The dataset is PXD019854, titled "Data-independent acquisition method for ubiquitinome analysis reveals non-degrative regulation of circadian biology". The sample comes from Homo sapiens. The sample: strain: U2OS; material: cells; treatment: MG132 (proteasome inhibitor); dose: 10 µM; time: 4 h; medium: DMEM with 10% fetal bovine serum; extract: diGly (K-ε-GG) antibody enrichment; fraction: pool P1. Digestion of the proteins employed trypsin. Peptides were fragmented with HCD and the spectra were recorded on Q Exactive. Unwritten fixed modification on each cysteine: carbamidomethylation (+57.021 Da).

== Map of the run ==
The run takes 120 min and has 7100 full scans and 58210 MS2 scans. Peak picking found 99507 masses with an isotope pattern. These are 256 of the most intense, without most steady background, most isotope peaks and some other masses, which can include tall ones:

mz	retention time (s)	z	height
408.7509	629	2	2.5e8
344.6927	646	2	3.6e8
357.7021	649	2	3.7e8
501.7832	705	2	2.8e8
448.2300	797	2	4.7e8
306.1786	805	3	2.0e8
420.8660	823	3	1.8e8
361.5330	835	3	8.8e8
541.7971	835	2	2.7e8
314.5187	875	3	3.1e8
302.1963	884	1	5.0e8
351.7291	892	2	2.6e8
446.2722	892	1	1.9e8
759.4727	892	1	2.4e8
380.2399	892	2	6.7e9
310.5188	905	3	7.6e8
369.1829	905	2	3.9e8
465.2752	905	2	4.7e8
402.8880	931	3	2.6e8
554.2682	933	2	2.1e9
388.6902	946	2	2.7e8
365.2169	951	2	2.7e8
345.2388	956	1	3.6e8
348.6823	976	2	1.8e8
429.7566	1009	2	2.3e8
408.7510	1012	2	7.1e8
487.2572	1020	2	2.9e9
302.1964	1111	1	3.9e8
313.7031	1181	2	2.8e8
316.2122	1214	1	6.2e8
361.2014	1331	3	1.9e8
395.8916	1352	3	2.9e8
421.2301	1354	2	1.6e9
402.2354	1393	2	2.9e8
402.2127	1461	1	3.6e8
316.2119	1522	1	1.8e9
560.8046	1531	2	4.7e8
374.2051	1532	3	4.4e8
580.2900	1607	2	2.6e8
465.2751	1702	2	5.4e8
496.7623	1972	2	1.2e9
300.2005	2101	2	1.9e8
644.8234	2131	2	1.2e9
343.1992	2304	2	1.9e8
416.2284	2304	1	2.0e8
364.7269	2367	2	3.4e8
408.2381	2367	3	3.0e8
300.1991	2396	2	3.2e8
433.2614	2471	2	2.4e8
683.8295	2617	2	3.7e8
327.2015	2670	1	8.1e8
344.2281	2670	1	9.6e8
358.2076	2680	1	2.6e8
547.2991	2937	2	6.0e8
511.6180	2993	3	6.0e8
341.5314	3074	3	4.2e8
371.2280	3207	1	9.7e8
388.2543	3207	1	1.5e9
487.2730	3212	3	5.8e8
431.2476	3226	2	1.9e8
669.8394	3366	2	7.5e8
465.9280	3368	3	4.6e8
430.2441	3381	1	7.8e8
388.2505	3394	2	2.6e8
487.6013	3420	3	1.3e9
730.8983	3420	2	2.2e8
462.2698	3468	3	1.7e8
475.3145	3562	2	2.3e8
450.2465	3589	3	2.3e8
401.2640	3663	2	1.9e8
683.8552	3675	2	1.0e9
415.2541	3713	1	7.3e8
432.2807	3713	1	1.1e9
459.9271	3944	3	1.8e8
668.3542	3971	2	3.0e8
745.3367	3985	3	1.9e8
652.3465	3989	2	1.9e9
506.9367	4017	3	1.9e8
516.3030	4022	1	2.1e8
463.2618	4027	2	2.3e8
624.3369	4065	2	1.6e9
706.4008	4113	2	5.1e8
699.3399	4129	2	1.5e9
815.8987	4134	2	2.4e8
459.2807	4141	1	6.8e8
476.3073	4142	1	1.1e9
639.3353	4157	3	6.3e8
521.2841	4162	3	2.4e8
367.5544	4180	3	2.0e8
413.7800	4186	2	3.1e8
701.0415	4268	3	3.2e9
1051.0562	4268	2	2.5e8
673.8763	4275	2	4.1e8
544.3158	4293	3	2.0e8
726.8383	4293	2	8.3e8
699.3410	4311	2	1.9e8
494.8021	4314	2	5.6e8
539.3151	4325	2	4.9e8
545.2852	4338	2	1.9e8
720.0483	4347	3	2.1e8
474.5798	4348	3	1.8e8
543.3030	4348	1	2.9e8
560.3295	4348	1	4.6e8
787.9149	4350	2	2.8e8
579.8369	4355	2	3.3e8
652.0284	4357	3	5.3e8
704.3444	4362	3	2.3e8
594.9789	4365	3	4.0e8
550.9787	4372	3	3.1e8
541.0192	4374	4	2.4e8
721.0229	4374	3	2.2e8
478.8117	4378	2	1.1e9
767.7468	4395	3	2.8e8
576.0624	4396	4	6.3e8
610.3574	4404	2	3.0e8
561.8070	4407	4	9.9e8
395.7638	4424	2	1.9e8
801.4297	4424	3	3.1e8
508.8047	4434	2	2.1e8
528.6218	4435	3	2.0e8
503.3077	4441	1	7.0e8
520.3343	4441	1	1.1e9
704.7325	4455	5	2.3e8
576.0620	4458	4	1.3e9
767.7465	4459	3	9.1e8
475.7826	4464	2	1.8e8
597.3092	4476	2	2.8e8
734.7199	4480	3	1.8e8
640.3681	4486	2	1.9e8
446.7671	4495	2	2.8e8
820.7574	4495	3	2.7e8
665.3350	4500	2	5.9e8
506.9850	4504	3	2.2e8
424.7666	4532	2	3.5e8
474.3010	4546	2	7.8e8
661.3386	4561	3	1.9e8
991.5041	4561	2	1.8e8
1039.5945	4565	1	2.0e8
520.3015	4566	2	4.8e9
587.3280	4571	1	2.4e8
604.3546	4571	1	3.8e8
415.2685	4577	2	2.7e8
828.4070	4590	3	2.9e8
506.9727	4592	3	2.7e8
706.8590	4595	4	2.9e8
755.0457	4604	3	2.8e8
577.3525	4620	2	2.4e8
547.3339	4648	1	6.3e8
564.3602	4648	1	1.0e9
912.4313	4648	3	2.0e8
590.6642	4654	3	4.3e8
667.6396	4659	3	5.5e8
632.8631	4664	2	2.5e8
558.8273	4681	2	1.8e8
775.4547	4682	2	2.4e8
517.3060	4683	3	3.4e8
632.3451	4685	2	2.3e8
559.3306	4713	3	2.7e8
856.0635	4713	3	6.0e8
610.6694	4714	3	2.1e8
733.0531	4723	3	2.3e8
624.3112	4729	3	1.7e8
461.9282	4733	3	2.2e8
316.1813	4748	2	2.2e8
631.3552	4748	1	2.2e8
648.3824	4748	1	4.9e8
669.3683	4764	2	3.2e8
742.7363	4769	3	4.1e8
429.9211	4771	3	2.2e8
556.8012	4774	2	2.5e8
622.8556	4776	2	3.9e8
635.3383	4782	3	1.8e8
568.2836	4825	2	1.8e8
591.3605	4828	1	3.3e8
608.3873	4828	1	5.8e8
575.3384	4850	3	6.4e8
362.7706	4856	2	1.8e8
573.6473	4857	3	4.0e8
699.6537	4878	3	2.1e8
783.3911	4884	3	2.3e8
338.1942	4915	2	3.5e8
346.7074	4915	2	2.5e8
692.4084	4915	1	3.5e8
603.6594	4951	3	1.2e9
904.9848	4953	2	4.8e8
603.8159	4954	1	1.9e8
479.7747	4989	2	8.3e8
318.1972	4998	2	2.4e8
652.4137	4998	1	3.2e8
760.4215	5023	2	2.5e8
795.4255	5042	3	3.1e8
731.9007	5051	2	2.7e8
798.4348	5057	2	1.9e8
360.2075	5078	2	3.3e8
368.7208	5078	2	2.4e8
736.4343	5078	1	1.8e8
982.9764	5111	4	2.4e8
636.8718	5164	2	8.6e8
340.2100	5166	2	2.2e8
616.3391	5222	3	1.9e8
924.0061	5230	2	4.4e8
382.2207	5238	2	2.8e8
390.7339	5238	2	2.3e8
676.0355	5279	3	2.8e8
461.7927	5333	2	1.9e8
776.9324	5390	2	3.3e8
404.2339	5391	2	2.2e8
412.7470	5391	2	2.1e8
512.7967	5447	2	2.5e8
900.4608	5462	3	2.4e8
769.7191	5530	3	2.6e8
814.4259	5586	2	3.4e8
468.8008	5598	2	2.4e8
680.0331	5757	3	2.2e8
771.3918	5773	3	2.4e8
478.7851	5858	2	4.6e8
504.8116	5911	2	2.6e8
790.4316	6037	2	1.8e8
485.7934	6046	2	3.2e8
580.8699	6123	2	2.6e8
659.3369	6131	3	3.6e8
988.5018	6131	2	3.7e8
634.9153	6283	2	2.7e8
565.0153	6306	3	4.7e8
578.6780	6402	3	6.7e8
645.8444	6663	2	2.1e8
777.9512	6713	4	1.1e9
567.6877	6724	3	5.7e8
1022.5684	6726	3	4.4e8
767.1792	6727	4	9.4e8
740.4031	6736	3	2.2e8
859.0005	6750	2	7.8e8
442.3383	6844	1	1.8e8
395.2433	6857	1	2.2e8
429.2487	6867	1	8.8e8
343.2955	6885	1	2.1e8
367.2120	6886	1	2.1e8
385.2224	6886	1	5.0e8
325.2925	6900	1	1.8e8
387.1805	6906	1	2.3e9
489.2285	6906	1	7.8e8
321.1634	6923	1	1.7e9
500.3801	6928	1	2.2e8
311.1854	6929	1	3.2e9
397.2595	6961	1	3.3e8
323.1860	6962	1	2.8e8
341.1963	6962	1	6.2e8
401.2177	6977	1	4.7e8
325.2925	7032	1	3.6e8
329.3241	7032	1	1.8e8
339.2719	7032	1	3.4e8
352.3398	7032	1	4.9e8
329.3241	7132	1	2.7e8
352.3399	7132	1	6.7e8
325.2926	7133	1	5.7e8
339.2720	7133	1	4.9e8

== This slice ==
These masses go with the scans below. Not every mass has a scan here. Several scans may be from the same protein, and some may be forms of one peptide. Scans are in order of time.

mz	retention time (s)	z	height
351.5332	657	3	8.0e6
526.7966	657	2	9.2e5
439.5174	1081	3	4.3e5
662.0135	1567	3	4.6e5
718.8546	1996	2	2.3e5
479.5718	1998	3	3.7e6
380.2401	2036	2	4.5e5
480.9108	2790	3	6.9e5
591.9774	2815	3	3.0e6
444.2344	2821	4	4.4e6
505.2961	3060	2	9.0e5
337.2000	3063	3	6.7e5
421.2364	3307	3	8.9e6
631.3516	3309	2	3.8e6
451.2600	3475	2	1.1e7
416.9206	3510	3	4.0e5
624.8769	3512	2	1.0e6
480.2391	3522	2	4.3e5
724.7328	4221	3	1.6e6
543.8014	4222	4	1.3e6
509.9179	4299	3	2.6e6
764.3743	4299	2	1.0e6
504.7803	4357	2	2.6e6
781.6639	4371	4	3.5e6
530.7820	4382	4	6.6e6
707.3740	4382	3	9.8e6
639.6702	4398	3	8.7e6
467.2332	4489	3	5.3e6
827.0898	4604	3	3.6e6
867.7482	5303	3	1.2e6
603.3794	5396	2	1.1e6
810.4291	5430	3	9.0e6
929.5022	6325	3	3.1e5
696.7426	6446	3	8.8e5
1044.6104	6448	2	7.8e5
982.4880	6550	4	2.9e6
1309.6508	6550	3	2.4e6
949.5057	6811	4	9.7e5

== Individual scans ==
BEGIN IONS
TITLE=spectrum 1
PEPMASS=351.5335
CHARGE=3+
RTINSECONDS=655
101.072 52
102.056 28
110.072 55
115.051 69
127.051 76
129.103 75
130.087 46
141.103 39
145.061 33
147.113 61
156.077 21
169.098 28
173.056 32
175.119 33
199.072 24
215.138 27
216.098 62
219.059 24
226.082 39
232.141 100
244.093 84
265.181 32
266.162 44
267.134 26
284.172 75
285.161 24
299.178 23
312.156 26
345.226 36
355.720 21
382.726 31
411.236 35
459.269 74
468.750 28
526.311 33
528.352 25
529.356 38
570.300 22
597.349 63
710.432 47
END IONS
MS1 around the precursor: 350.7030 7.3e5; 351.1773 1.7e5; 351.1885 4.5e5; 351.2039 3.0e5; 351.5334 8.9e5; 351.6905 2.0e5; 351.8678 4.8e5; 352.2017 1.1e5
Fragment assignments: y1 (147.113), y2 (284.172), y3 (526.311), y4 (597.349), y4++ (299.178), y5 (710.432), y5++ (355.720), y1-H2O (129.103), y1-NH3 (130.087), y2-H2O (266.162), y6-H2O++ (411.236), y7-NH3++ (468.750), imm E (102.056), imm H (110.072)
Assignment: VNEIAK[GG]HK, near certain
From: Dynactin subunit 2 (DCTN2, Q13561)

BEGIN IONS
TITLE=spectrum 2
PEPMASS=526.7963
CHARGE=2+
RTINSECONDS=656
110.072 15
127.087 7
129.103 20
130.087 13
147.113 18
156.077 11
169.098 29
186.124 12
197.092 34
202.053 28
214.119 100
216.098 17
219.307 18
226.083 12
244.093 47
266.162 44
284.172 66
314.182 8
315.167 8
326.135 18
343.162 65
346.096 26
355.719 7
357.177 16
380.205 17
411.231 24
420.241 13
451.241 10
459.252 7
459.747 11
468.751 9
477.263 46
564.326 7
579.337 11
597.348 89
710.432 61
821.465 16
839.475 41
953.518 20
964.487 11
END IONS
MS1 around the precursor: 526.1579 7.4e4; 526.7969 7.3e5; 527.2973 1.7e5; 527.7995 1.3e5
The same neutral mass as scan 1, at another charge and at about the same time. Recurring here: that scan's y1, y2, y4, y5 and y5++.
Fragment assignments: y1 (147.113), y2 (284.172), y4 (597.348), y5 (710.432), y5++ (355.719), y6 (839.475), y6++ (420.241), y7 (953.518), y7++ (477.263), b2 (214.119), b3 (343.162), y1-H2O (129.103), y1-NH3 (130.087), y2-H2O (266.162), y4-H2O (579.337), y6-H2O (821.465), y7-NH3++ (468.751), b2-NH3 (197.092), b3-NH3 (326.135), a2 (186.124), a3 (315.167), int. NE-CO (216.098), int. NE-H2O (226.083), int. NE (244.093), int. AK[GG] (314.182), int. NEI (357.177), int. K[GG]H (380.205), int. AK[GG]H (451.241), int. IAK[GG]H (564.326), imm H (110.072)
Assignment: VNEIAK[GG]HK, near certain
From: Dynactin subunit 2 (DCTN2, Q13561)

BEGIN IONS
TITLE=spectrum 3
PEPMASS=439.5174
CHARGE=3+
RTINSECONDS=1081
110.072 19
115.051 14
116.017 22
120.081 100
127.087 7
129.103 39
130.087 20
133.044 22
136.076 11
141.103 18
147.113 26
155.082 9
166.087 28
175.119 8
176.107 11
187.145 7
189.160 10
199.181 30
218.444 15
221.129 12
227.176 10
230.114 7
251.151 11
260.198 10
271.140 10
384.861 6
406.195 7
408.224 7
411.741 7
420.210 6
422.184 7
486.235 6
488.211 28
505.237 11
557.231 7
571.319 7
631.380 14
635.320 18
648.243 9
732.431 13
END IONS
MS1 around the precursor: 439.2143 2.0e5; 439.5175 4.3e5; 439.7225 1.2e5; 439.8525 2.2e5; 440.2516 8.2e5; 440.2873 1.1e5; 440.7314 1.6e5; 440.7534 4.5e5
Fragment assignments: y1 (166.087), y2 (408.224), b4 (488.211), b5 (648.243), imm F (120.081), imm C(cam) (133.044)
Assignment: SREDCCTK[GG]F, near certain
From: Neuronal membrane glycoprotein M6-b (GPM6B, Q13491)

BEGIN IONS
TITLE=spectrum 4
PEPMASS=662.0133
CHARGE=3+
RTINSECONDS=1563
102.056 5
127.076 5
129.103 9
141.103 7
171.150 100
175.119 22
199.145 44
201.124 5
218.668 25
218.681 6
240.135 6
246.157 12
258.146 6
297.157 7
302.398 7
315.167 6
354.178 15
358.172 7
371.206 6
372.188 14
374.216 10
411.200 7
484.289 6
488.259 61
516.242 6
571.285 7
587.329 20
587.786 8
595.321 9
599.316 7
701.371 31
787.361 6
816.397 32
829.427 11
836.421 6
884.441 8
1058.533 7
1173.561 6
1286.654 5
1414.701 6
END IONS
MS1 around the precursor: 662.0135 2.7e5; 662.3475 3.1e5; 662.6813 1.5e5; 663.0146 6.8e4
Fragment assignments: y1 (175.119), y2 (246.157), y3 (374.216), y4 (488.259), y5 (587.329), y6 (701.371), y7 (816.397), y8 (1058.533), y9 (1173.561), y10 (1286.654), y12 (1414.701), b2 (199.145), y14-H2O++ (884.441), a2 (171.150), int. EK[GG]-H2O (354.178), int. DK[GG] (358.172), int. K[GG]GA (371.206), int. EK[GG] (372.188), int. K[GG]GAI (484.289), int. K[GG]DNV (571.285), imm E (102.056)
Assignment: VVEK[GG]GAIDK[GG]DNVNQAR, very likely
From: Paraneoplastic antigen Ma1 (PNMA1, Q8ND90)

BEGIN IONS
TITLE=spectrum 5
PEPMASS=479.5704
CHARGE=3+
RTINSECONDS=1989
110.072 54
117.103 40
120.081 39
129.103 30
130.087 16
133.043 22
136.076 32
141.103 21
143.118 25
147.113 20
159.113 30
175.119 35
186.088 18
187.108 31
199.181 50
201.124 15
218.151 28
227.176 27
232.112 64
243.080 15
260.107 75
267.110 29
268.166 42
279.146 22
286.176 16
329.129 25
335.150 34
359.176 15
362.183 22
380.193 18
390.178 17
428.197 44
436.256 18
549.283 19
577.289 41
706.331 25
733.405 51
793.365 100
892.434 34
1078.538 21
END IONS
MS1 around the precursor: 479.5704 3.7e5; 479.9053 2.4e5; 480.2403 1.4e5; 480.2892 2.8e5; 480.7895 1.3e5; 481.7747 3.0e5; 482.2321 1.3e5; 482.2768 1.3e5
Fragment assignments: y1 (175.119), y2 (335.150), y3 (577.289), y4 (706.331), y5 (793.365), y6 (892.434), y8 (1078.538), b2 (260.107), b3 (359.176), b4-H2O (428.197), a2 (232.112), int. VSV-H2O (268.166), int. VSV (286.176), imm C(cam) (133.043)
Assignment: VCVSVVSEK[GG]CR, near certain
From: Mediator of RNA polymerase II transcription subunit 16 (MED16, Q9Y2X0)

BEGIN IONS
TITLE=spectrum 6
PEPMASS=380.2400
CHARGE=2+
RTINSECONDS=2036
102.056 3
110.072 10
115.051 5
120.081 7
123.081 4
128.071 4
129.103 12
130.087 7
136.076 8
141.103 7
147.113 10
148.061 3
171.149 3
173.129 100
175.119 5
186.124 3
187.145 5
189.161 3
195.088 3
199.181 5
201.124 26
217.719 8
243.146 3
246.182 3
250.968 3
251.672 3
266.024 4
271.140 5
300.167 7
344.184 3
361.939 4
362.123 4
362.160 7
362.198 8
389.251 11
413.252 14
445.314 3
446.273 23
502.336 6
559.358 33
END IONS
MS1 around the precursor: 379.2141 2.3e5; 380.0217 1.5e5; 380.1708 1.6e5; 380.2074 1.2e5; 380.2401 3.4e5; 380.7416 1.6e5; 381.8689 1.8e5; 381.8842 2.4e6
Fragment assignments: y1 (147.113), y3 (389.251), y4 (446.273), y5 (559.358), b2 (201.124), y1-H2O (129.103), y1-NH3 (130.087), a2 (173.129), int. NK (243.146), int. GNK (300.167), int. LGNK (413.252)
Assignment: SILGNKK, toss-up or TVLGLTR, long shot or SLGLTIR, long shot

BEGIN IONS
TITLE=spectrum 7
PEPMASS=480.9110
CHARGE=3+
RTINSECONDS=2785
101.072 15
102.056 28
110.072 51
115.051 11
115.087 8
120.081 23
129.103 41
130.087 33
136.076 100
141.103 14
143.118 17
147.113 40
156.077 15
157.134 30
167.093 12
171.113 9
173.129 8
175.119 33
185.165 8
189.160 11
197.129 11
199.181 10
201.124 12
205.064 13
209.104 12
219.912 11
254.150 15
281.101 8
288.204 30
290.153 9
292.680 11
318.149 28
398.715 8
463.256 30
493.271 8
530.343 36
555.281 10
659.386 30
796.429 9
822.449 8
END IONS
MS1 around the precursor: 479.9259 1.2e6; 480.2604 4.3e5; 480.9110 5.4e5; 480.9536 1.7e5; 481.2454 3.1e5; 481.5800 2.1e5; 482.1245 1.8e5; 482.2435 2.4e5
Fragment assignments: y1 (175.119), y2 (288.204), y3 (530.343), y4 (659.386), y5 (822.449), b2 (205.064), b3 (318.149), b3-CH4SO (254.150), b6-CH4SO (555.281), a3 (290.153), imm E (102.056), imm Y (136.076)
Assignment: M[Oxidation]GIVSDYEK[GG]IR, near certain
From: Ubiquitin-like modifier-activating enzyme 5 (UBA5, Q9GZZ9)

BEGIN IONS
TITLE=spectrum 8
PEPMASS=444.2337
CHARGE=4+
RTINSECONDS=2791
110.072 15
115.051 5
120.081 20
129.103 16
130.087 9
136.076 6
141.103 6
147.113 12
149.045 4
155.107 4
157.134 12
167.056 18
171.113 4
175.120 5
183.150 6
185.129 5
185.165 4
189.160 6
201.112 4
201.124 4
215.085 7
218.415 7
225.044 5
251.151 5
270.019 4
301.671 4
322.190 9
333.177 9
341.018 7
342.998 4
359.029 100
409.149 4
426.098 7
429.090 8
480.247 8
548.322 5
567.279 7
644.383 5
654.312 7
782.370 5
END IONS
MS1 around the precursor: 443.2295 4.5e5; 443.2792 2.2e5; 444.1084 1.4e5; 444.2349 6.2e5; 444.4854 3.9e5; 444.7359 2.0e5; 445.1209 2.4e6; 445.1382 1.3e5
Fragment assignments: y1 (147.113), y3 (333.177), y4 (480.247), y5 (567.279), y6 (654.312), y8 (782.370), b2 (185.129), y1-H2O (129.103), y1-NH3 (130.087), a2 (157.134), int. ALH (322.190), imm H (110.072), imm F (120.081)
Assignment: LALHVEK[GG]SGASSFGEK, very likely
From: Mediator of RNA polymerase II transcription subunit 16 (MED16, Q9Y2X0)

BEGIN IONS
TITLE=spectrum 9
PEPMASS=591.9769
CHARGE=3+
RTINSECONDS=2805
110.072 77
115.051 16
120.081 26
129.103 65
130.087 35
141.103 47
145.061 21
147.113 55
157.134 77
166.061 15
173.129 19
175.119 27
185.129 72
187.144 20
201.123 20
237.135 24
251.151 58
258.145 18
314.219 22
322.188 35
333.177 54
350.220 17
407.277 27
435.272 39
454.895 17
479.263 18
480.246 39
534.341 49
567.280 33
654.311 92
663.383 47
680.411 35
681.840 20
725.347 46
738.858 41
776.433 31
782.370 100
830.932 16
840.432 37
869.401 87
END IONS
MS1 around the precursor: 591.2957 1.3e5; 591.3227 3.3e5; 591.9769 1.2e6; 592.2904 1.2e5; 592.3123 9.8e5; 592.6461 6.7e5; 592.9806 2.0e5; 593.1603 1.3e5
The same neutral mass as scan 8, in a different charge state and at about the same time. Shared peaks include scan 8's b2, y1, y3, y4, y5, y6 and y8.
Fragment assignments: y1 (147.113), y3 (333.177), y4 (480.246), y5 (567.280), y6 (654.311), y7 (725.347), y8 (782.370), y9 (869.401), y13++ (738.858), b2 (185.129), b4 (435.272), b5 (534.341), b6 (663.383), y1-H2O (129.103), y1-NH3 (130.087), y2-H2O (258.145), a2 (157.134), a4 (407.277), int. SG (145.061), int. HV (237.135), int. LH (251.151), int. ALH (322.188), int. LHV (350.220), int. LHVE (479.263), imm H (110.072), imm F (120.081)
Assignment: LALHVEK[GG]SGASSFGEK, near certain
From: Mediator of RNA polymerase II transcription subunit 16 (MED16, Q9Y2X0)

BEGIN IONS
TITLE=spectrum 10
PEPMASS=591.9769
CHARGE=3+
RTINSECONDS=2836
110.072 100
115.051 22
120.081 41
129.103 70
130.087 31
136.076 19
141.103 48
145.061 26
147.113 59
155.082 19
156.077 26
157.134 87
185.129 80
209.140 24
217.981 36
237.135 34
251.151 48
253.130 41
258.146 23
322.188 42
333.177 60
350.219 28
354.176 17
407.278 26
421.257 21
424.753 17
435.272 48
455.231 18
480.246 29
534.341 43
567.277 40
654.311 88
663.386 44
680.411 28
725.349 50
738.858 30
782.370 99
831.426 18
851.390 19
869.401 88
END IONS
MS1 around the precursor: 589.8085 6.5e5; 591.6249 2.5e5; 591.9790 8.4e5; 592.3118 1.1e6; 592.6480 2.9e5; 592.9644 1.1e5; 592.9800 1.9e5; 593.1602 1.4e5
The same precursor as scan 9. Recurring here: scan 9's y3, y4, y5, y6, y7, y8, y9 and y13++.
Fragment assignments: y1 (147.113), y3 (333.177), y4 (480.246), y5 (567.277), y6 (654.311), y7 (725.349), y8 (782.370), y9 (869.401), y13++ (738.858), b2 (185.129), b4 (435.272), b5 (534.341), b6 (663.386), y1-H2O (129.103), y1-NH3 (130.087), y2-H2O (258.146), y7-H2O++ (354.176), y9-H2O (851.390), a2 (157.134), a4 (407.278), int. SG (145.061), int. HV-CO (209.140), int. HV (237.135), int. LH (251.151), int. ALH (322.188), int. LHV (350.219), int. ALHV (421.257), imm H (110.072), imm F (120.081)
Assignment: LALHVEK[GG]SGASSFGEK, near certain
From: Mediator of RNA polymerase II transcription subunit 16 (MED16, Q9Y2X0)

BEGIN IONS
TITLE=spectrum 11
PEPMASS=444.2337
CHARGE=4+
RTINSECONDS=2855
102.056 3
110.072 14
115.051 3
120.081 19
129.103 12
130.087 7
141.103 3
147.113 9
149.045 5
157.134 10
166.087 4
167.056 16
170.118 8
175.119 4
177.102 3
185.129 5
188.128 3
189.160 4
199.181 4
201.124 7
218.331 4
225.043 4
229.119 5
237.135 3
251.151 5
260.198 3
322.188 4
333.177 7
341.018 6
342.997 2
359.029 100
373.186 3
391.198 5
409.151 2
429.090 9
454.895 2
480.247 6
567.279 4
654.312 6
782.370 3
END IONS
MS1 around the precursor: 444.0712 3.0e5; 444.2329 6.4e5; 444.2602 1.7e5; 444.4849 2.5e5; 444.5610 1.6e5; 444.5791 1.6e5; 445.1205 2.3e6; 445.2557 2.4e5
The same precursor as scan 8. Shared peaks include that scan's b2, y1, y3, y4, y5, y6 and y8.
Fragment assignments: y1 (147.113), y3 (333.177), y4 (480.247), y5 (567.279), y6 (654.312), y8 (782.370), b2 (185.129), y1-H2O (129.103), y1-NH3 (130.087), a2 (157.134), int. ALH (322.188), imm E (102.056), imm H (110.072), imm F (120.081)
Assignment: LALHVEK[GG]SGASSFGEK, very likely
From: Mediator of RNA polymerase II transcription subunit 16 (MED16, Q9Y2X0)

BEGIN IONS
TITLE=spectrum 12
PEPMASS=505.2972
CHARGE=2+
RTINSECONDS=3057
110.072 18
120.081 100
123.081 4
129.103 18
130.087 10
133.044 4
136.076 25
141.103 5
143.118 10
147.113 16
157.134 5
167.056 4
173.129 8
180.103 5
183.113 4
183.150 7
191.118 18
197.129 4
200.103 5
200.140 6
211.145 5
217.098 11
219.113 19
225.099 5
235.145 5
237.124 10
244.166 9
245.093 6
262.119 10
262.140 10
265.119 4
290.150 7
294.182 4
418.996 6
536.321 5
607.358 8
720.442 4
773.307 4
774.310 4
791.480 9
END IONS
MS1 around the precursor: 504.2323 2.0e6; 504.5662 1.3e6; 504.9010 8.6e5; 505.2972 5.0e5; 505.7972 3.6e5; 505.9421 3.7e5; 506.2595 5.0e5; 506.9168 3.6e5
Fragment assignments: y1 (147.113), y2 (294.182), y3 (536.321), y4 (607.358), y5 (720.442), y6 (791.480), b2 (219.113), b3 (290.150), y1-H2O (129.103), y1-NH3 (130.087), a2 (191.118), imm F (120.081)
Assignment: FAALAK[GG]FK, near certain
From: Probable ATP-dependent RNA helicase DDX49 (DDX49, Q9Y6V7)

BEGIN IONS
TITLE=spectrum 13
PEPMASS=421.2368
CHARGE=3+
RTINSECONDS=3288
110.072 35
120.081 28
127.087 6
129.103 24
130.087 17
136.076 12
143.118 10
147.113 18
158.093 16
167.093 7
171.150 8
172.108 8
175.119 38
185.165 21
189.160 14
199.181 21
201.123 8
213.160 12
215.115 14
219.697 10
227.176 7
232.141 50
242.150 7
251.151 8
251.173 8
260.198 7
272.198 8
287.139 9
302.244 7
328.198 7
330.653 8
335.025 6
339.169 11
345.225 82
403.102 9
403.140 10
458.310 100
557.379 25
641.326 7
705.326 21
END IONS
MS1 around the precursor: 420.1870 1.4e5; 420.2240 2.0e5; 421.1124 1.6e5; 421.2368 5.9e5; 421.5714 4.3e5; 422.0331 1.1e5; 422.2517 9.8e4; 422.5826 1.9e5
Fragment assignments: y1 (175.119), y2 (232.141), y3 (345.225), y4 (458.310), y5 (557.379), b5 (705.326), y1-NH3 (158.093), y2-NH3 (215.115), y3-NH3 (328.198), b5-CH4SO (641.326), int. LV-CO (185.165), int. LL-CO (199.181), int. SL (201.123), int. LV (213.160), int. LL (227.176)
Assignment: M[Oxidation]K[GG]DSLVLLGR, near certain
From: Probable cytosolic iron-sulfur protein assembly protein CIAO1 (CIAO1, O76071)

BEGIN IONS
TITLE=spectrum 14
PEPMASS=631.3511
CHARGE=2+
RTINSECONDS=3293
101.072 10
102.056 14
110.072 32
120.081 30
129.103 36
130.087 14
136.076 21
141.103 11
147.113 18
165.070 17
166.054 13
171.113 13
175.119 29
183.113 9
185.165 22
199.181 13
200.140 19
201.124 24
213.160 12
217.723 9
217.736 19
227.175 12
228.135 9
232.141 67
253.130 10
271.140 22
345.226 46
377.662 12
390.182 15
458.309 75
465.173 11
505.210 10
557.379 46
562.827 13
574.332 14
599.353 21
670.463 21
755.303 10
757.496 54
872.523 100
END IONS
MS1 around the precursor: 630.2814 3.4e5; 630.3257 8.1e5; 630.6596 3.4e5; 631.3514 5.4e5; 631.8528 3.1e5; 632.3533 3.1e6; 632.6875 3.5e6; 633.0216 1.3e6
The same neutral mass as scan 13, in a different charge state and at about the same time. The peaks in common include scan 13's y1, y2, y3, y4 and y5.
Fragment assignments: y1 (175.119), y2 (232.141), y3 (345.226), y4 (458.309), y5 (557.379), y6 (670.463), y7 (757.496), y8 (872.523), b2 (390.182), b3 (505.210), p-CH4SO++ (599.353), int. LG (171.113), int. SL-H2O (183.113), int. LV-CO (185.165), int. LL-CO (199.181), int. SL (201.124), int. LV (213.160), int. LL (227.175)
Assignment: M[Oxidation]K[GG]DSLVLLGR, near certain
From: Probable cytosolic iron-sulfur protein assembly protein CIAO1 (CIAO1, O76071)

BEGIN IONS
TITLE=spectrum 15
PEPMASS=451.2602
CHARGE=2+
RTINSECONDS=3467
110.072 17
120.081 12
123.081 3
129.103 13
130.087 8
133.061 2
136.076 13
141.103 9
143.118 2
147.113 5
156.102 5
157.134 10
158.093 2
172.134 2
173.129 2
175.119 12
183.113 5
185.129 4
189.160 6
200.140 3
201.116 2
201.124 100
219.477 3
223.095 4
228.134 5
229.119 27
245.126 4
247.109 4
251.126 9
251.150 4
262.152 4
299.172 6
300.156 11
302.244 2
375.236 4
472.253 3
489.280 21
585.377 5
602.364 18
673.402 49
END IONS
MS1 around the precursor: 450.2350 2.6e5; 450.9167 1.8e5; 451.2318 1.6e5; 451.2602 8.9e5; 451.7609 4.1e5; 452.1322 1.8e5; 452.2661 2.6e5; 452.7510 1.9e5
Fragment assignments: y1 (175.119), y2 (262.152), y3 (375.236), y4 (489.280), y5 (602.364), y6 (673.402), b2 (229.119), b3 (300.156), y1-NH3 (158.093), y2-NH3 (245.126), y4-NH3 (472.253), a2 (201.124), int. IA-CO (157.134), int. IA (185.129), int. IN-CO (200.140), int. IN (228.134), int. AIN (299.172)
Assignment: DIAINISR, very likely
From: Biogenesis of lysosome-related organelles complex 1 subunit 2 (BLOC1S2, Q6QNY1)

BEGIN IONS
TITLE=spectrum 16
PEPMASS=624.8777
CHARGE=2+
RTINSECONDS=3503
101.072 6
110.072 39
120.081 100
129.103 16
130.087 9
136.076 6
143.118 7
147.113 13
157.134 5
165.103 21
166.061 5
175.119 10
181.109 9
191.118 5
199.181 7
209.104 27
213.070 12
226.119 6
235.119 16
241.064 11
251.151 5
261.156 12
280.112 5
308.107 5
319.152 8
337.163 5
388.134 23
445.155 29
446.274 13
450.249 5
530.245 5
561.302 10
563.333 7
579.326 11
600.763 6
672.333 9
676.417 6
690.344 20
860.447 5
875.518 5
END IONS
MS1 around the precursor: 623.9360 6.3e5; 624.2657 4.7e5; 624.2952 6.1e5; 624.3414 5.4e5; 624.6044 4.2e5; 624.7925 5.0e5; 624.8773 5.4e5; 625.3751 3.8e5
Fragment assignments: y1 (147.113), y2 (261.156), b2 (209.104), b3 (337.163), b4 (450.249), b5 (563.333), b6 (676.417), b8 (875.518), y1-H2O (129.103), y1-NH3 (130.087), b3-H2O (319.152), a2 (181.109), imm Q (101.072), imm H (110.072)
Assignment: HAQLILAQINK, near certain
From: Actin-binding protein IPP (IPP, Q9Y573)

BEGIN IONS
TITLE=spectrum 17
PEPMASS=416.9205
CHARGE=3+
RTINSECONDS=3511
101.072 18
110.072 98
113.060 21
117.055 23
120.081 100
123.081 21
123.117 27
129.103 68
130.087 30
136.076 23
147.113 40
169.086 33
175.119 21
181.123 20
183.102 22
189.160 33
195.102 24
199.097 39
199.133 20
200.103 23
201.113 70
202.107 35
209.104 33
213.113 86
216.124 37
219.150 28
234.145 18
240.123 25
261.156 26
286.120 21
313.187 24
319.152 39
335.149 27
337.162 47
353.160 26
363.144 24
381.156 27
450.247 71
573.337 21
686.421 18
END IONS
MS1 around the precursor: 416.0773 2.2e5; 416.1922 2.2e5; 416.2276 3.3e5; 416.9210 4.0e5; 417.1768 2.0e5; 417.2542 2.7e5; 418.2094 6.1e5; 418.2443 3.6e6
The same neutral mass as scan 16, at another charge and at about the same time. Recurring here: that scan's b2, b3, b4, y1 and y2.
Fragment assignments: y1 (147.113), y2 (261.156), y5 (573.337), y6 (686.421), b2 (209.104), b3 (337.162), b3++ (169.086), b4 (450.247), y1-H2O (129.103), y1-NH3 (130.087), b3-H2O (319.152), int. AQL (313.187), imm Q (101.072), imm H (110.072)
Assignment: HAQLILAQINK, near certain
From: Actin-binding protein IPP (IPP, Q9Y573)

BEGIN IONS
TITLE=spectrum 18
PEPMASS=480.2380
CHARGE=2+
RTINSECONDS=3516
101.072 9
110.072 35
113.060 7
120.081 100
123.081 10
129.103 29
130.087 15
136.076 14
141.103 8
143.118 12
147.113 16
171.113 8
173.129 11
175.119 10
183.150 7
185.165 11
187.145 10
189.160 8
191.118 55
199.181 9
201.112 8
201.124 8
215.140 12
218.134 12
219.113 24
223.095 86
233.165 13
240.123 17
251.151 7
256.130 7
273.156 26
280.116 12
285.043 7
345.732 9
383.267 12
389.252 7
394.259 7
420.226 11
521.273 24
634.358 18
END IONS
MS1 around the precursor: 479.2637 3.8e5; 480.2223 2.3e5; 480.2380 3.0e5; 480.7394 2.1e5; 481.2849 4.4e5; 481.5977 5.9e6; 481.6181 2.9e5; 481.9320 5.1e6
Fragment assignments: none made
Assignment: unknown

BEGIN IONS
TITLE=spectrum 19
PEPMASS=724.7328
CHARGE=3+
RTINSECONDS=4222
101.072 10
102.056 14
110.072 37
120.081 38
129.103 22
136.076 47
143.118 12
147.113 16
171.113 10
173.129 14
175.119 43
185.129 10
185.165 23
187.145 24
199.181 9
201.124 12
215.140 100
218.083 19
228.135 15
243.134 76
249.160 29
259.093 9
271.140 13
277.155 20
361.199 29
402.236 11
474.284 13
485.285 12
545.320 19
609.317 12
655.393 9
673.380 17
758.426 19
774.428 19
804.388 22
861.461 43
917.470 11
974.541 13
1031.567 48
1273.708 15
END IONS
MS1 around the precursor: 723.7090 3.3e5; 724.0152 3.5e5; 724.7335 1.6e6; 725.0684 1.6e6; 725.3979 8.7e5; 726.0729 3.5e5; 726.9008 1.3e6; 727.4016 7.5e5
Fragment assignments: y1 (175.119), y2 (361.199), y3 (474.284), y4 (545.320), y5 (673.380), y6 (774.428), y7 (861.461), y8 (974.541), y9 (1031.567), y10 (1273.708), y11++ (758.426), b2 (243.134), a2 (215.140), int. GL-CO (143.118), int. GL (171.113), int. LS-CO (173.129), int. AL (185.129), int. LS (201.124), int. EE (259.093), int. K[GG]K[GG] (485.285), int. LK[GG]K[GG]G (655.393), imm Q (101.072), imm E (102.056)
Assignment: IEETALK[GG]K[GG]GLSTQAIWR, very likely
From: Leucine-rich repeat-containing protein 41 (LRRC41, Q15345)

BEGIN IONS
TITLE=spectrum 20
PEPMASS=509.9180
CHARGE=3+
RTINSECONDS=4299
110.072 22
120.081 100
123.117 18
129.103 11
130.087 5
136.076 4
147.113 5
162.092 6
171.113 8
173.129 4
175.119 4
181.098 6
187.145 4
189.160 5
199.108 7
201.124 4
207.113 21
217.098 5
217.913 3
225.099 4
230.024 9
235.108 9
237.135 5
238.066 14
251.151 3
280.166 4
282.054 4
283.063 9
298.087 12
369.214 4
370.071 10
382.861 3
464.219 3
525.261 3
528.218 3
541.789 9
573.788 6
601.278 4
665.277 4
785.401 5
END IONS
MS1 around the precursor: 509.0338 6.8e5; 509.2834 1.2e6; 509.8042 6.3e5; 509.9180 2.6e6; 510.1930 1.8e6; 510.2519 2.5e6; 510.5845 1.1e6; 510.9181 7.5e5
Fragment assignments: y1 (147.113), y4 (528.218), y5 (665.277), y9++ (525.261), y10++ (573.788), y10+++ (382.861), b2 (235.108), y1-H2O (129.103), y1-NH3 (130.087), y4-CH4SO (464.219), y5-CH4SO (601.278), y7-CH4SO (785.401), y10-CH4SO++ (541.789), b2-H2O (217.098), a2 (207.113), int. VA (171.113), int. TV-CO (173.129), int. PT-H2O (181.098), int. PT (199.108), int. TV (201.124), int. HS (225.099), int. LH (251.151), int. PTVA (369.214), imm H (110.072), imm F (120.081)
Assignment: FSFPTVALHSM[Oxidation]M[Oxidation]K, near certain
From: Probable ATP-dependent RNA helicase DDX49 (DDX49, Q9Y6V7)

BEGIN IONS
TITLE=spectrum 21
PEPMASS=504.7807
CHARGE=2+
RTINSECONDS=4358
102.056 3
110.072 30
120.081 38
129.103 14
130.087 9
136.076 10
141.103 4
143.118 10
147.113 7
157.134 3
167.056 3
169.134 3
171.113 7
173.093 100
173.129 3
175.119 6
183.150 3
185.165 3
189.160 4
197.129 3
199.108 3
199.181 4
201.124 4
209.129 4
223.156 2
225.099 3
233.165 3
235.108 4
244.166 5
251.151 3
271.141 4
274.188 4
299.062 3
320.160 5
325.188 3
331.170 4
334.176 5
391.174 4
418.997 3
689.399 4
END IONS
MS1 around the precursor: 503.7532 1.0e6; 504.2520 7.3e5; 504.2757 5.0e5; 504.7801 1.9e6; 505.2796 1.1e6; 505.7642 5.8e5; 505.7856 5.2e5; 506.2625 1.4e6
Fragment assignments: y2 (173.093), y3 (320.160), b5 (689.399), int. SF (235.108), int. SFV (334.176), imm F (120.081)
Assignment: LK[GG]SFVFPG, very likely
From: Protein CNPPD1 (CNPPD1, Q9BV87)

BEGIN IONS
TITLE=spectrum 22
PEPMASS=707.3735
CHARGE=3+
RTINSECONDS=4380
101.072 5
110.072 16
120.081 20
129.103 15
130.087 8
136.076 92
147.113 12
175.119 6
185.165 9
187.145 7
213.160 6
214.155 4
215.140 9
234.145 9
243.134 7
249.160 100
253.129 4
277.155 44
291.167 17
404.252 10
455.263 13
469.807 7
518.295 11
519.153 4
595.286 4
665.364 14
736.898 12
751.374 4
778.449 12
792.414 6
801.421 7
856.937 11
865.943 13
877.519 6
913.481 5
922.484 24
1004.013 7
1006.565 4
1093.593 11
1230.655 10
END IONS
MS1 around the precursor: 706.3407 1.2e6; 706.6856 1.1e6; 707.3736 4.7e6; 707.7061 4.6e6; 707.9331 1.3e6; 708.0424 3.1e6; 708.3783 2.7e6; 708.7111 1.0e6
Fragment assignments: y1 (147.113), y2 (234.145), y3 (291.167), y4 (404.252), y5 (518.295), y6 (665.364), y7 (778.449), y8 (877.519), y9 (1006.565), y10 (1093.593), y11 (1230.655), y12++ (736.898), y13++ (801.421), y14++ (865.943), y15++ (922.484), y16++ (1004.013), b2 (277.155), y1-H2O (129.103), y1-NH3 (130.087), y13-H2O++ (792.414), y14-H2O++ (856.937), y15-H2O++ (913.481), a2 (249.160), int. VL-CO (185.165), int. VL (213.160), int. LE-CO (215.140), int. LE (243.134), imm H (110.072), imm F (120.081), imm Y (136.076)
Assignment: LYLEEK[GG]HSEVLFNLGSK, near certain
From: GPI ethanolamine phosphate transferase 2, catalytic subunit (PIGG, Q5H8A4)

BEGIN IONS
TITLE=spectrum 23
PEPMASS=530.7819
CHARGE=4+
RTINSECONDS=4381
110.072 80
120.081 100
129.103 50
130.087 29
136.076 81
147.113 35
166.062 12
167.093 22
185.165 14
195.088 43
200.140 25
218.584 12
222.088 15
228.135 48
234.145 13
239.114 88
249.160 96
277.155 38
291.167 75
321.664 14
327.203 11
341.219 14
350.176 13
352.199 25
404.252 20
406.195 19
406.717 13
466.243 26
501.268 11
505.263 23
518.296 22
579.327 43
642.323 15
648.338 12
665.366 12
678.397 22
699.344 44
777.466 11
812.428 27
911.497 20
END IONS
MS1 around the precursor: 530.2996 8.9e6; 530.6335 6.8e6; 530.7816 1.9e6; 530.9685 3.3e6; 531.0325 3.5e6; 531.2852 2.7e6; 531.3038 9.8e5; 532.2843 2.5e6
The same neutral mass as scan 22, at another charge and at about the same time. Shared peaks include scan 22's b2, y1, y2, y3, y4, y5 and y6.
Fragment assignments: y1 (147.113), y2 (234.145), y3 (291.167), y4 (404.252), y5 (518.296), y6 (665.366), b2 (277.155), y1-H2O (129.103), y1-NH3 (130.087), y6-NH3 (648.338), b4-H2O (501.268), b7-H2O++ (505.263), a2 (249.160), int. NL-CO (200.140), int. NL (228.135), imm H (110.072), imm F (120.081), imm Y (136.076)
Assignment: LYLEEK[GG]HSEVLFNLGSK, very likely
From: GPI ethanolamine phosphate transferase 2, catalytic subunit (PIGG, Q5H8A4)

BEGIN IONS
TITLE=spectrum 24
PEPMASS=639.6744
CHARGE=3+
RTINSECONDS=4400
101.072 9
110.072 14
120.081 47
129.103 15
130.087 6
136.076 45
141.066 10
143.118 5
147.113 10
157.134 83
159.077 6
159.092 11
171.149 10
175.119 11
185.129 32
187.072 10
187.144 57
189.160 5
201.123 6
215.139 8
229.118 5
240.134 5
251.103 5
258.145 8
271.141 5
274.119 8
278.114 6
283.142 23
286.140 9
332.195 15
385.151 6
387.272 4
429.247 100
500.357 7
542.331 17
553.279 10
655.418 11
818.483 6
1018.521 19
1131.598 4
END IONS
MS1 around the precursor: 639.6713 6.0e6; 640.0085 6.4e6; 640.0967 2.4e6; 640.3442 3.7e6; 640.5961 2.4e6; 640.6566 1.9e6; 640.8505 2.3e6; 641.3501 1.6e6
Fragment assignments: y1 (147.113), y4 (429.247), y5 (542.331), y6 (655.418), y7 (818.483), b2 (185.129), b3 (332.195), y1-H2O (129.103), y1-NH3 (130.087), y2-NH3 (258.145), a2 (157.134), int. AS-H2O (141.066), int. AS (159.077), int. SY (251.103), int. PGQ (283.142), int. FYK[GG] (553.279), imm Q (101.072), imm F (120.081), imm Y (136.076)
Assignment: ALFYK[GG]GM[Oxidation]ASYLLPGQK, very likely
From: Constitutive coactivator of peroxisome proliferator-activated receptor gamma (FAM120B, Q96EK7)

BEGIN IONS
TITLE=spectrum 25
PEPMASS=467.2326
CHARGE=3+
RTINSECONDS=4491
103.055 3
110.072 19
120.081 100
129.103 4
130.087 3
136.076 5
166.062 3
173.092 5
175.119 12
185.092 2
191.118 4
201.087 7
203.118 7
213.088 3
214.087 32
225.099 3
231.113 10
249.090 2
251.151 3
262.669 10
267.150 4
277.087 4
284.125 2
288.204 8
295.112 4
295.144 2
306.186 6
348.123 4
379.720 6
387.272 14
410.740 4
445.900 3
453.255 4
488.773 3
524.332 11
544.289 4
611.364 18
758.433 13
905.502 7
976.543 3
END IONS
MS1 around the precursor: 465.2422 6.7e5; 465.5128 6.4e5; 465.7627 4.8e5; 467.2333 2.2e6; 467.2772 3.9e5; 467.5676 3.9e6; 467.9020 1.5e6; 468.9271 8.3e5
Fragment assignments: y1 (175.119), y2 (288.204), y3 (387.272), y4 (524.332), y4++ (262.669), y5 (611.364), y5++ (306.186), y6 (758.433), y6++ (379.720), y7 (905.502), y7++ (453.255), y8 (976.543), y8++ (488.773), b2 (295.112), y9-H2O++ (544.289), b2-CH4SO (231.113), p-CH4SO+++ (445.900), int. EA-CO (173.092), int. EA (201.087), int. SH (225.099), int. M[Oxidation]E-CO (249.090), int. FF-CO (267.150), int. M[Oxidation]E (277.087), int. FF (295.144), int. M[Oxidation]EA (348.123), imm H (110.072), imm F (120.081)
Assignment: FM[Oxidation]EAFFSHVLR, near certain
From: Leucine-rich repeat-containing protein 41 (LRRC41, Q15345)

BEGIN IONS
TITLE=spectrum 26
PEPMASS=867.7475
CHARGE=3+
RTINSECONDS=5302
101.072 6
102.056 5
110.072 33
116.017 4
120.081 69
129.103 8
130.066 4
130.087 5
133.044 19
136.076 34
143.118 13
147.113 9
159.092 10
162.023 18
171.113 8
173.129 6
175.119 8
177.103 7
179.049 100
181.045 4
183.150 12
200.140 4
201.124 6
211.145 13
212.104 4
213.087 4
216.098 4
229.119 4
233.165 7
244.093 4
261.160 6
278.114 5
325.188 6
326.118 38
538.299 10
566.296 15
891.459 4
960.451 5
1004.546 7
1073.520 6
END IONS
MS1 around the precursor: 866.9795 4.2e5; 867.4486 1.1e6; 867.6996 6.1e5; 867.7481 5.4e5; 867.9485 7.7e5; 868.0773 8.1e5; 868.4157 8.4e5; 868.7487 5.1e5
Fragment assignments: y1 (179.049), y2 (326.118), b2 (229.119), b5 (566.296), b8 (891.459), b9 (1004.546), a2 (201.124), a5 (538.299), int. PD (213.087), int. LF-CO (233.165), int. LF (261.160), int. YN (278.114), imm H (110.072), imm F (120.081), imm C(cam) (133.044), imm Y (136.076), imm W (159.092)
Assignment: LDSLHPDLIYNVSWNHNGSLFC, very likely
From: Coronin-1B (CORO1B, Q9BR76)

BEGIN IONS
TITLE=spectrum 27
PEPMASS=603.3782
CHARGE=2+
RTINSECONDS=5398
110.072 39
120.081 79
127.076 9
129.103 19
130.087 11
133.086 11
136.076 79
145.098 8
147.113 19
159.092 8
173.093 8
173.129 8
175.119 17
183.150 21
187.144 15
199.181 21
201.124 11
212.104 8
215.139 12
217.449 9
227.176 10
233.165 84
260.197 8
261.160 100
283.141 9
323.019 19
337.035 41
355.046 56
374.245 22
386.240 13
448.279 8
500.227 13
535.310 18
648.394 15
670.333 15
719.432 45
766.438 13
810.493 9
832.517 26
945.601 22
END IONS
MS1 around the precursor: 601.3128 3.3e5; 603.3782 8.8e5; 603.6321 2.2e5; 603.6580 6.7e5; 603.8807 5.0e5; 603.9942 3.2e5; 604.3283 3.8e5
Fragment assignments: y1 (147.113), y2 (260.197), y4 (448.279), y5 (535.310), y6 (648.394), y7 (719.432), y8 (832.517), y9 (945.601), b2 (261.160), b3 (374.245), y1-H2O (129.103), y1-NH3 (130.087), a2 (233.165), int. IS-CO (173.129), int. TL-CO (187.144), int. LI-CO (199.181), int. IS (201.124), int. TL (215.139), int. LI (227.176), imm F (120.081)
Assignment: LFLIAISSTLK, near certain
From: Mediator of RNA polymerase II transcription subunit 16 (MED16, Q9Y2X0)

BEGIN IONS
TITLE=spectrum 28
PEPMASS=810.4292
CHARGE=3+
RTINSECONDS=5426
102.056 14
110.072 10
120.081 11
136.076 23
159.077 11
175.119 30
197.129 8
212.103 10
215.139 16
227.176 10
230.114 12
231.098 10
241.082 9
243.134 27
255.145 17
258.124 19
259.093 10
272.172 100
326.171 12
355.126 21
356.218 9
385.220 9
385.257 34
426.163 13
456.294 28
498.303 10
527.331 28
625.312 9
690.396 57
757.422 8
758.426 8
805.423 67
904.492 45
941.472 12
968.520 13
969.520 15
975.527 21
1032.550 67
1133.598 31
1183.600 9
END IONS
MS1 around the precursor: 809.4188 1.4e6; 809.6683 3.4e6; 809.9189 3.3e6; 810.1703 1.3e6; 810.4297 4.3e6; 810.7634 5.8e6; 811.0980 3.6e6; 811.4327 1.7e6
Fragment assignments: y1 (175.119), y2 (272.172), y3 (385.257), y4 (456.294), y5 (527.331), y6 (690.396), y7 (805.423), y8 (904.492), y9 (975.527), y10 (1032.550), y11 (1133.598), b2 (259.093), b8 (941.472), b10 (1183.600), y2-NH3 (255.145), b2-H2O (241.082), b3-H2O (355.126), b4-H2O (426.163), a1 (102.056), a2 (231.098), int. TG (159.077), int. LT-H2O (197.129), int. TGA-H2O (212.103), int. LT (215.139), int. LL (227.176), int. TGA (230.114), int. LE (243.134), int. LLE (356.218), int. AK[GG]A (385.220), int. K[GG]AAL (498.303), imm Y (136.076)
Assignment: EENAK[GG]AALLELTGAVDYAAIPR, near certain
From: Paraneoplastic antigen Ma1 (PNMA1, Q8ND90)

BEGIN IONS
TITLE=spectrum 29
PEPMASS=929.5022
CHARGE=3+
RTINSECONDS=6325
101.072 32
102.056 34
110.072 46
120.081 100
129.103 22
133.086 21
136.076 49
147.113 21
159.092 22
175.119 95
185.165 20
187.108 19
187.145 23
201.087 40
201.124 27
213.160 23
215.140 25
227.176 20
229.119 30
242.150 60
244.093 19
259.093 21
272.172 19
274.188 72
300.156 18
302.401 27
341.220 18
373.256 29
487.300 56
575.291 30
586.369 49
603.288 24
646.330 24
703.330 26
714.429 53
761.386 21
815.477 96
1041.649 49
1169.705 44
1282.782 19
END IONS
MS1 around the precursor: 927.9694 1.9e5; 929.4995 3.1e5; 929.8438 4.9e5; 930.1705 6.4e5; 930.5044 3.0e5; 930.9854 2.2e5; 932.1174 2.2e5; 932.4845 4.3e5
Fragment assignments: y1 (175.119), y2 (274.188), y3 (373.256), y4 (487.300), y5 (586.369), y6 (714.429), y7 (815.477), y9 (1041.649), y10 (1169.705), y11 (1282.782), b5 (761.386), b9++ (603.288), b11++ (703.330), int. VL-CO (185.165), int. SV (187.108), int. LT-CO (187.145), int. EA (201.087), int. VE-CO (201.124), int. VL (213.160), int. LT (215.140), int. IL (227.176), int. VE (229.119), int. LQ (242.150), int. EE (259.093), int. AEV (300.156), int. VLQ (341.220), imm Q (101.072), imm E (102.056), imm F (120.081)
Assignment: K[GG]LEEFSVEEAEVLQILTQVNVVR, near certain
From: Probable ATP-dependent RNA helicase DDX49 (DDX49, Q9Y6V7)

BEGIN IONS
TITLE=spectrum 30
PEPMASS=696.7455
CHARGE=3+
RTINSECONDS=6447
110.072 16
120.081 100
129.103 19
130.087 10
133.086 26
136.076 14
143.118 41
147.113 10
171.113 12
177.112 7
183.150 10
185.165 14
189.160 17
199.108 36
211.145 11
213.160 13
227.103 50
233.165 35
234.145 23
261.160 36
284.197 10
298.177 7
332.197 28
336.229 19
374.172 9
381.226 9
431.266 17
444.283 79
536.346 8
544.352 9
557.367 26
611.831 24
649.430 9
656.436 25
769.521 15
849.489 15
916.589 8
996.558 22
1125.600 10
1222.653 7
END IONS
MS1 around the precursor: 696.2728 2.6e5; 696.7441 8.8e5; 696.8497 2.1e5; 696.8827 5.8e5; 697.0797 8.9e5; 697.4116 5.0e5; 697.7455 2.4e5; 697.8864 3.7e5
Fragment assignments: y1 (147.113), y2 (234.145), y4 (444.283), y5 (557.367), y6 (656.436), y7 (769.521), y8 (916.589), b2 (261.160), b3 (332.197), b4 (431.266), b5 (544.352), y1-H2O (129.103), y1-NH3 (130.087), a2 (233.165), int. AV-CO (143.118), int. AV (171.113), int. LP-CO (183.150), int. VI-CO (185.165), int. LP (211.145), int. VI (213.160), int. LAV (284.197), int. PLS (298.177), imm F (120.081)
Assignment: FLAVIVEASGGGAFLVLPLSK, near certain
From: Coronin-1B (CORO1B, Q9BR76)

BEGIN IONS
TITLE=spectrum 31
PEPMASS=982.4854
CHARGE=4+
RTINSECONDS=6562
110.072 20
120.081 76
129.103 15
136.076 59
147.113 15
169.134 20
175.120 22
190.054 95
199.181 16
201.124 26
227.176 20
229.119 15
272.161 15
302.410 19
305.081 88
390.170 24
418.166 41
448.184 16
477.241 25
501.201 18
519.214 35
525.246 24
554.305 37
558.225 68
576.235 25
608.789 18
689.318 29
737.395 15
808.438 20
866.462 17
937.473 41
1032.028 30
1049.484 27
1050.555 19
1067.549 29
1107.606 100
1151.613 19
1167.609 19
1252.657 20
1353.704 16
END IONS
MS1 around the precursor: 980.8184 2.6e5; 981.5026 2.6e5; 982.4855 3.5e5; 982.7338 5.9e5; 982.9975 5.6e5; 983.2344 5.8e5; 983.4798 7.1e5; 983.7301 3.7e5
Fragment assignments: y1 (175.120), y9 (1107.606), y9++ (554.305), y13++ (808.438), y17++ (1032.028), y18++ (1067.549), y20++ (1167.609), b1 (190.054), b2 (305.081), b3 (418.166), b4 (519.214), b5 (576.235), b6 (689.318), b4-H2O (501.201), b5-H2O (558.225), a3 (390.170), int. LL-CO (199.181), int. SL (201.124), int. LL (227.176), int. DL (229.119), int. LTG (272.161), int. GFQD (448.184), imm H (110.072), imm F (120.081)
Assignment: [Acetyl]-M[Oxidation]DLTGLLLDEEGTFSLAGFQDFTFLPGHQK[GG]LSAR, very likely
From: Protein CNPPD1 (CNPPD1, Q9BV87)

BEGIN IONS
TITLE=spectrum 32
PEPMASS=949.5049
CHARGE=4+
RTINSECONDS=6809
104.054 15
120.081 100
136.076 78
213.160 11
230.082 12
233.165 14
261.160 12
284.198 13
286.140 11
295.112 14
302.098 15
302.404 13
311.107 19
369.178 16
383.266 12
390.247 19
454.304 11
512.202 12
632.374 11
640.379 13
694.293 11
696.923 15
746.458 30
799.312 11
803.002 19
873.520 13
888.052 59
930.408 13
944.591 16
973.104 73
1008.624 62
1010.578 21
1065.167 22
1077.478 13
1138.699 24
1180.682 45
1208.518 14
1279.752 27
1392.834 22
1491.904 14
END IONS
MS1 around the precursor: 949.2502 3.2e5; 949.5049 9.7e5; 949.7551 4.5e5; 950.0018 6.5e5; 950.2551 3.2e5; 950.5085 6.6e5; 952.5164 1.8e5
Fragment assignments: y3 (390.247), y5 (632.374), y7 (873.520), y8 (1010.578), y10 (1180.682), y11 (1279.752), y11++ (640.379), y12 (1392.834), y12++ (696.923), y13 (1491.904), y13++ (746.458), y14++ (803.002), y16++ (888.052), y17++ (944.591), y18++ (973.104), y19++ (1008.624), y20++ (1065.167), y21++ (1138.699), b3 (302.098), b9 (930.408), b10 (1077.478), b11 (1208.518), b5-H2O (512.202), b8-H2O (799.312), int. LV (213.160), int. IF-CO (233.165), int. IF (261.160), int. LGL (284.198), int. DGL (286.140), int. MY (295.112), int. YM[Oxidation] (311.107), int. GLLV (383.266), imm M (104.054), imm F (120.081), imm Y (136.076)
Assignment: EDGLDGETIFMYM[Oxidation]FLAGLGLLVIVGLHQLLESRK picked at isotope +1, toss-up or EDGLDGETIFM[Oxidation]YMFLAGLGLLVIVGLHQLLESRK picked at isotope +1, toss-up
From: Translocon-associated protein subunit alpha (SSR1, P43307)

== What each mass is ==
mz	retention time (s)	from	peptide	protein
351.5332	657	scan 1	VNEIAK[GG]HK	DCTN2
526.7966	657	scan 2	VNEIAK[GG]HK	DCTN2
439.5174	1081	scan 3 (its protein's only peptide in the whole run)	SREDCCTK[GG]F	GPM6B (rests on one peptide)
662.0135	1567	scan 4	VVEK[GG]GAIDK[GG]DNVNQAR	PNMA1
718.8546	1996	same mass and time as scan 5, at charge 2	VCVSVVSEK[GG]CR	MED16
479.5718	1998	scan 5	VCVSVVSEK[GG]CR	MED16
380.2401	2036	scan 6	SILGNKK (uncertain)	-
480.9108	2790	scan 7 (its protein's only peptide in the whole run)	M[Oxidation]GIVSDYEK[GG]IR	UBA5 (rests on one peptide)
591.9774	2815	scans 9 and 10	LALHVEK[GG]SGASSFGEK	MED16
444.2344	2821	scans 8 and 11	LALHVEK[GG]SGASSFGEK	MED16
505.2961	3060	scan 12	FAALAK[GG]FK	DDX49
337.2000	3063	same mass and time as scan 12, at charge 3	FAALAK[GG]FK	DDX49
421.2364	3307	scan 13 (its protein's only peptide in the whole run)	M[Oxidation]K[GG]DSLVLLGR	CIAO1 (rests on one peptide)
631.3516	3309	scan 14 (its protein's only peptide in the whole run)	M[Oxidation]K[GG]DSLVLLGR	CIAO1 (rests on one peptide)
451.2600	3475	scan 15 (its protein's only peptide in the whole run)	DIAINISR	BLOC1S2 (rests on one peptide)
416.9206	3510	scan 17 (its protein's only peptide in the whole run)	HAQLILAQINK	IPP (rests on one peptide)
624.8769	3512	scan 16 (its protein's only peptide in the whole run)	HAQLILAQINK	IPP (rests on one peptide)
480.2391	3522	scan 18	unknown	-
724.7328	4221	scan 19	IEETALK[GG]K[GG]GLSTQAIWR	LRRC41
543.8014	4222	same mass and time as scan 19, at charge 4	IEETALK[GG]K[GG]GLSTQAIWR	LRRC41
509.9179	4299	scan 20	FSFPTVALHSM[Oxidation]M[Oxidation]K	DDX49
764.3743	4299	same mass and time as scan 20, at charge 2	FSFPTVALHSM[Oxidation]M[Oxidation]K	DDX49
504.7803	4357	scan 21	LK[GG]SFVFPG	CNPPD1
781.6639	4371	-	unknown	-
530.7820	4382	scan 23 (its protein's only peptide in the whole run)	LYLEEK[GG]HSEVLFNLGSK	PIGG (rests on one peptide)
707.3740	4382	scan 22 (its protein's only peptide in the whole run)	LYLEEK[GG]HSEVLFNLGSK	PIGG (rests on one peptide)
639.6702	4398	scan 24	ALFYK[GG]GM[Oxidation]ASYLLPGQK	FAM120B
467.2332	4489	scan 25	FM[Oxidation]EAFFSHVLR	LRRC41
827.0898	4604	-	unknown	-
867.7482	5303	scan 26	LDSLHPDLIYNVSWNHNGSLFC	CORO1B
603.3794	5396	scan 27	LFLIAISSTLK	MED16
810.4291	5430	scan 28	EENAK[GG]AALLELTGAVDYAAIPR	PNMA1
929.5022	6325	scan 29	K[GG]LEEFSVEEAEVLQILTQVNVVR	DDX49
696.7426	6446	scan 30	FLAVIVEASGGGAFLVLPLSK	CORO1B
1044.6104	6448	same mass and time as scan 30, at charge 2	FLAVIVEASGGGAFLVLPLSK	CORO1B
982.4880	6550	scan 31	[Acetyl]-M[Oxidation]DLTGLLLDEEGTFSLAGFQDFTFLPGHQK[GG]LSAR	CNPPD1
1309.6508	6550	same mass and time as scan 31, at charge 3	[Acetyl]-M[Oxidation]DLTGLLLDEEGTFSLAGFQDFTFLPGHQK[GG]LSAR	CNPPD1
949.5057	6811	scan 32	EDGLDGETIFMYM[Oxidation]FLAGLGLLVIVGLHQLLESRK picked at isotope +1 (site uncertain)	SSR1

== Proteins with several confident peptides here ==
- Scans 4 and 28: 2 peptides of Paraneoplastic antigen Ma1 (PNMA1, Q8ND90). These scans cover residues 58-79 and 275-290 of its 353 residues.
- Scans 5, 8, 9, 10, 11 and 27: 3 peptides of Mediator of RNA polymerase II transcription subunit 16 (MED16, Q9Y2X0). These scans cover residues 143-158, 244-254 and 551-561 of its 877 residues.
- Scans 12, 20 and 29: 3 peptides of Probable ATP-dependent RNA helicase DDX49 (DDX49, Q9Y6V7). These scans cover residues 271-283, 288-295 and 370-392 of its 483 residues.
- Scans 19 and 25: 2 peptides of Leucine-rich repeat-containing protein 41 (LRRC41, Q15345). These scans cover residues 88-104 and 128-138 of its 812 residues.
- Scans 21 and 31: 2 peptides of Protein CNPPD1 (CNPPD1, Q9BV87). These scans cover residues 1-34 and 403-410 of its 410 residues.
- Scans 26 and 30: 2 peptides of Coronin-1B (CORO1B, Q9BR76). These scans cover residues 47-67 and 171-192 of its 489 residues.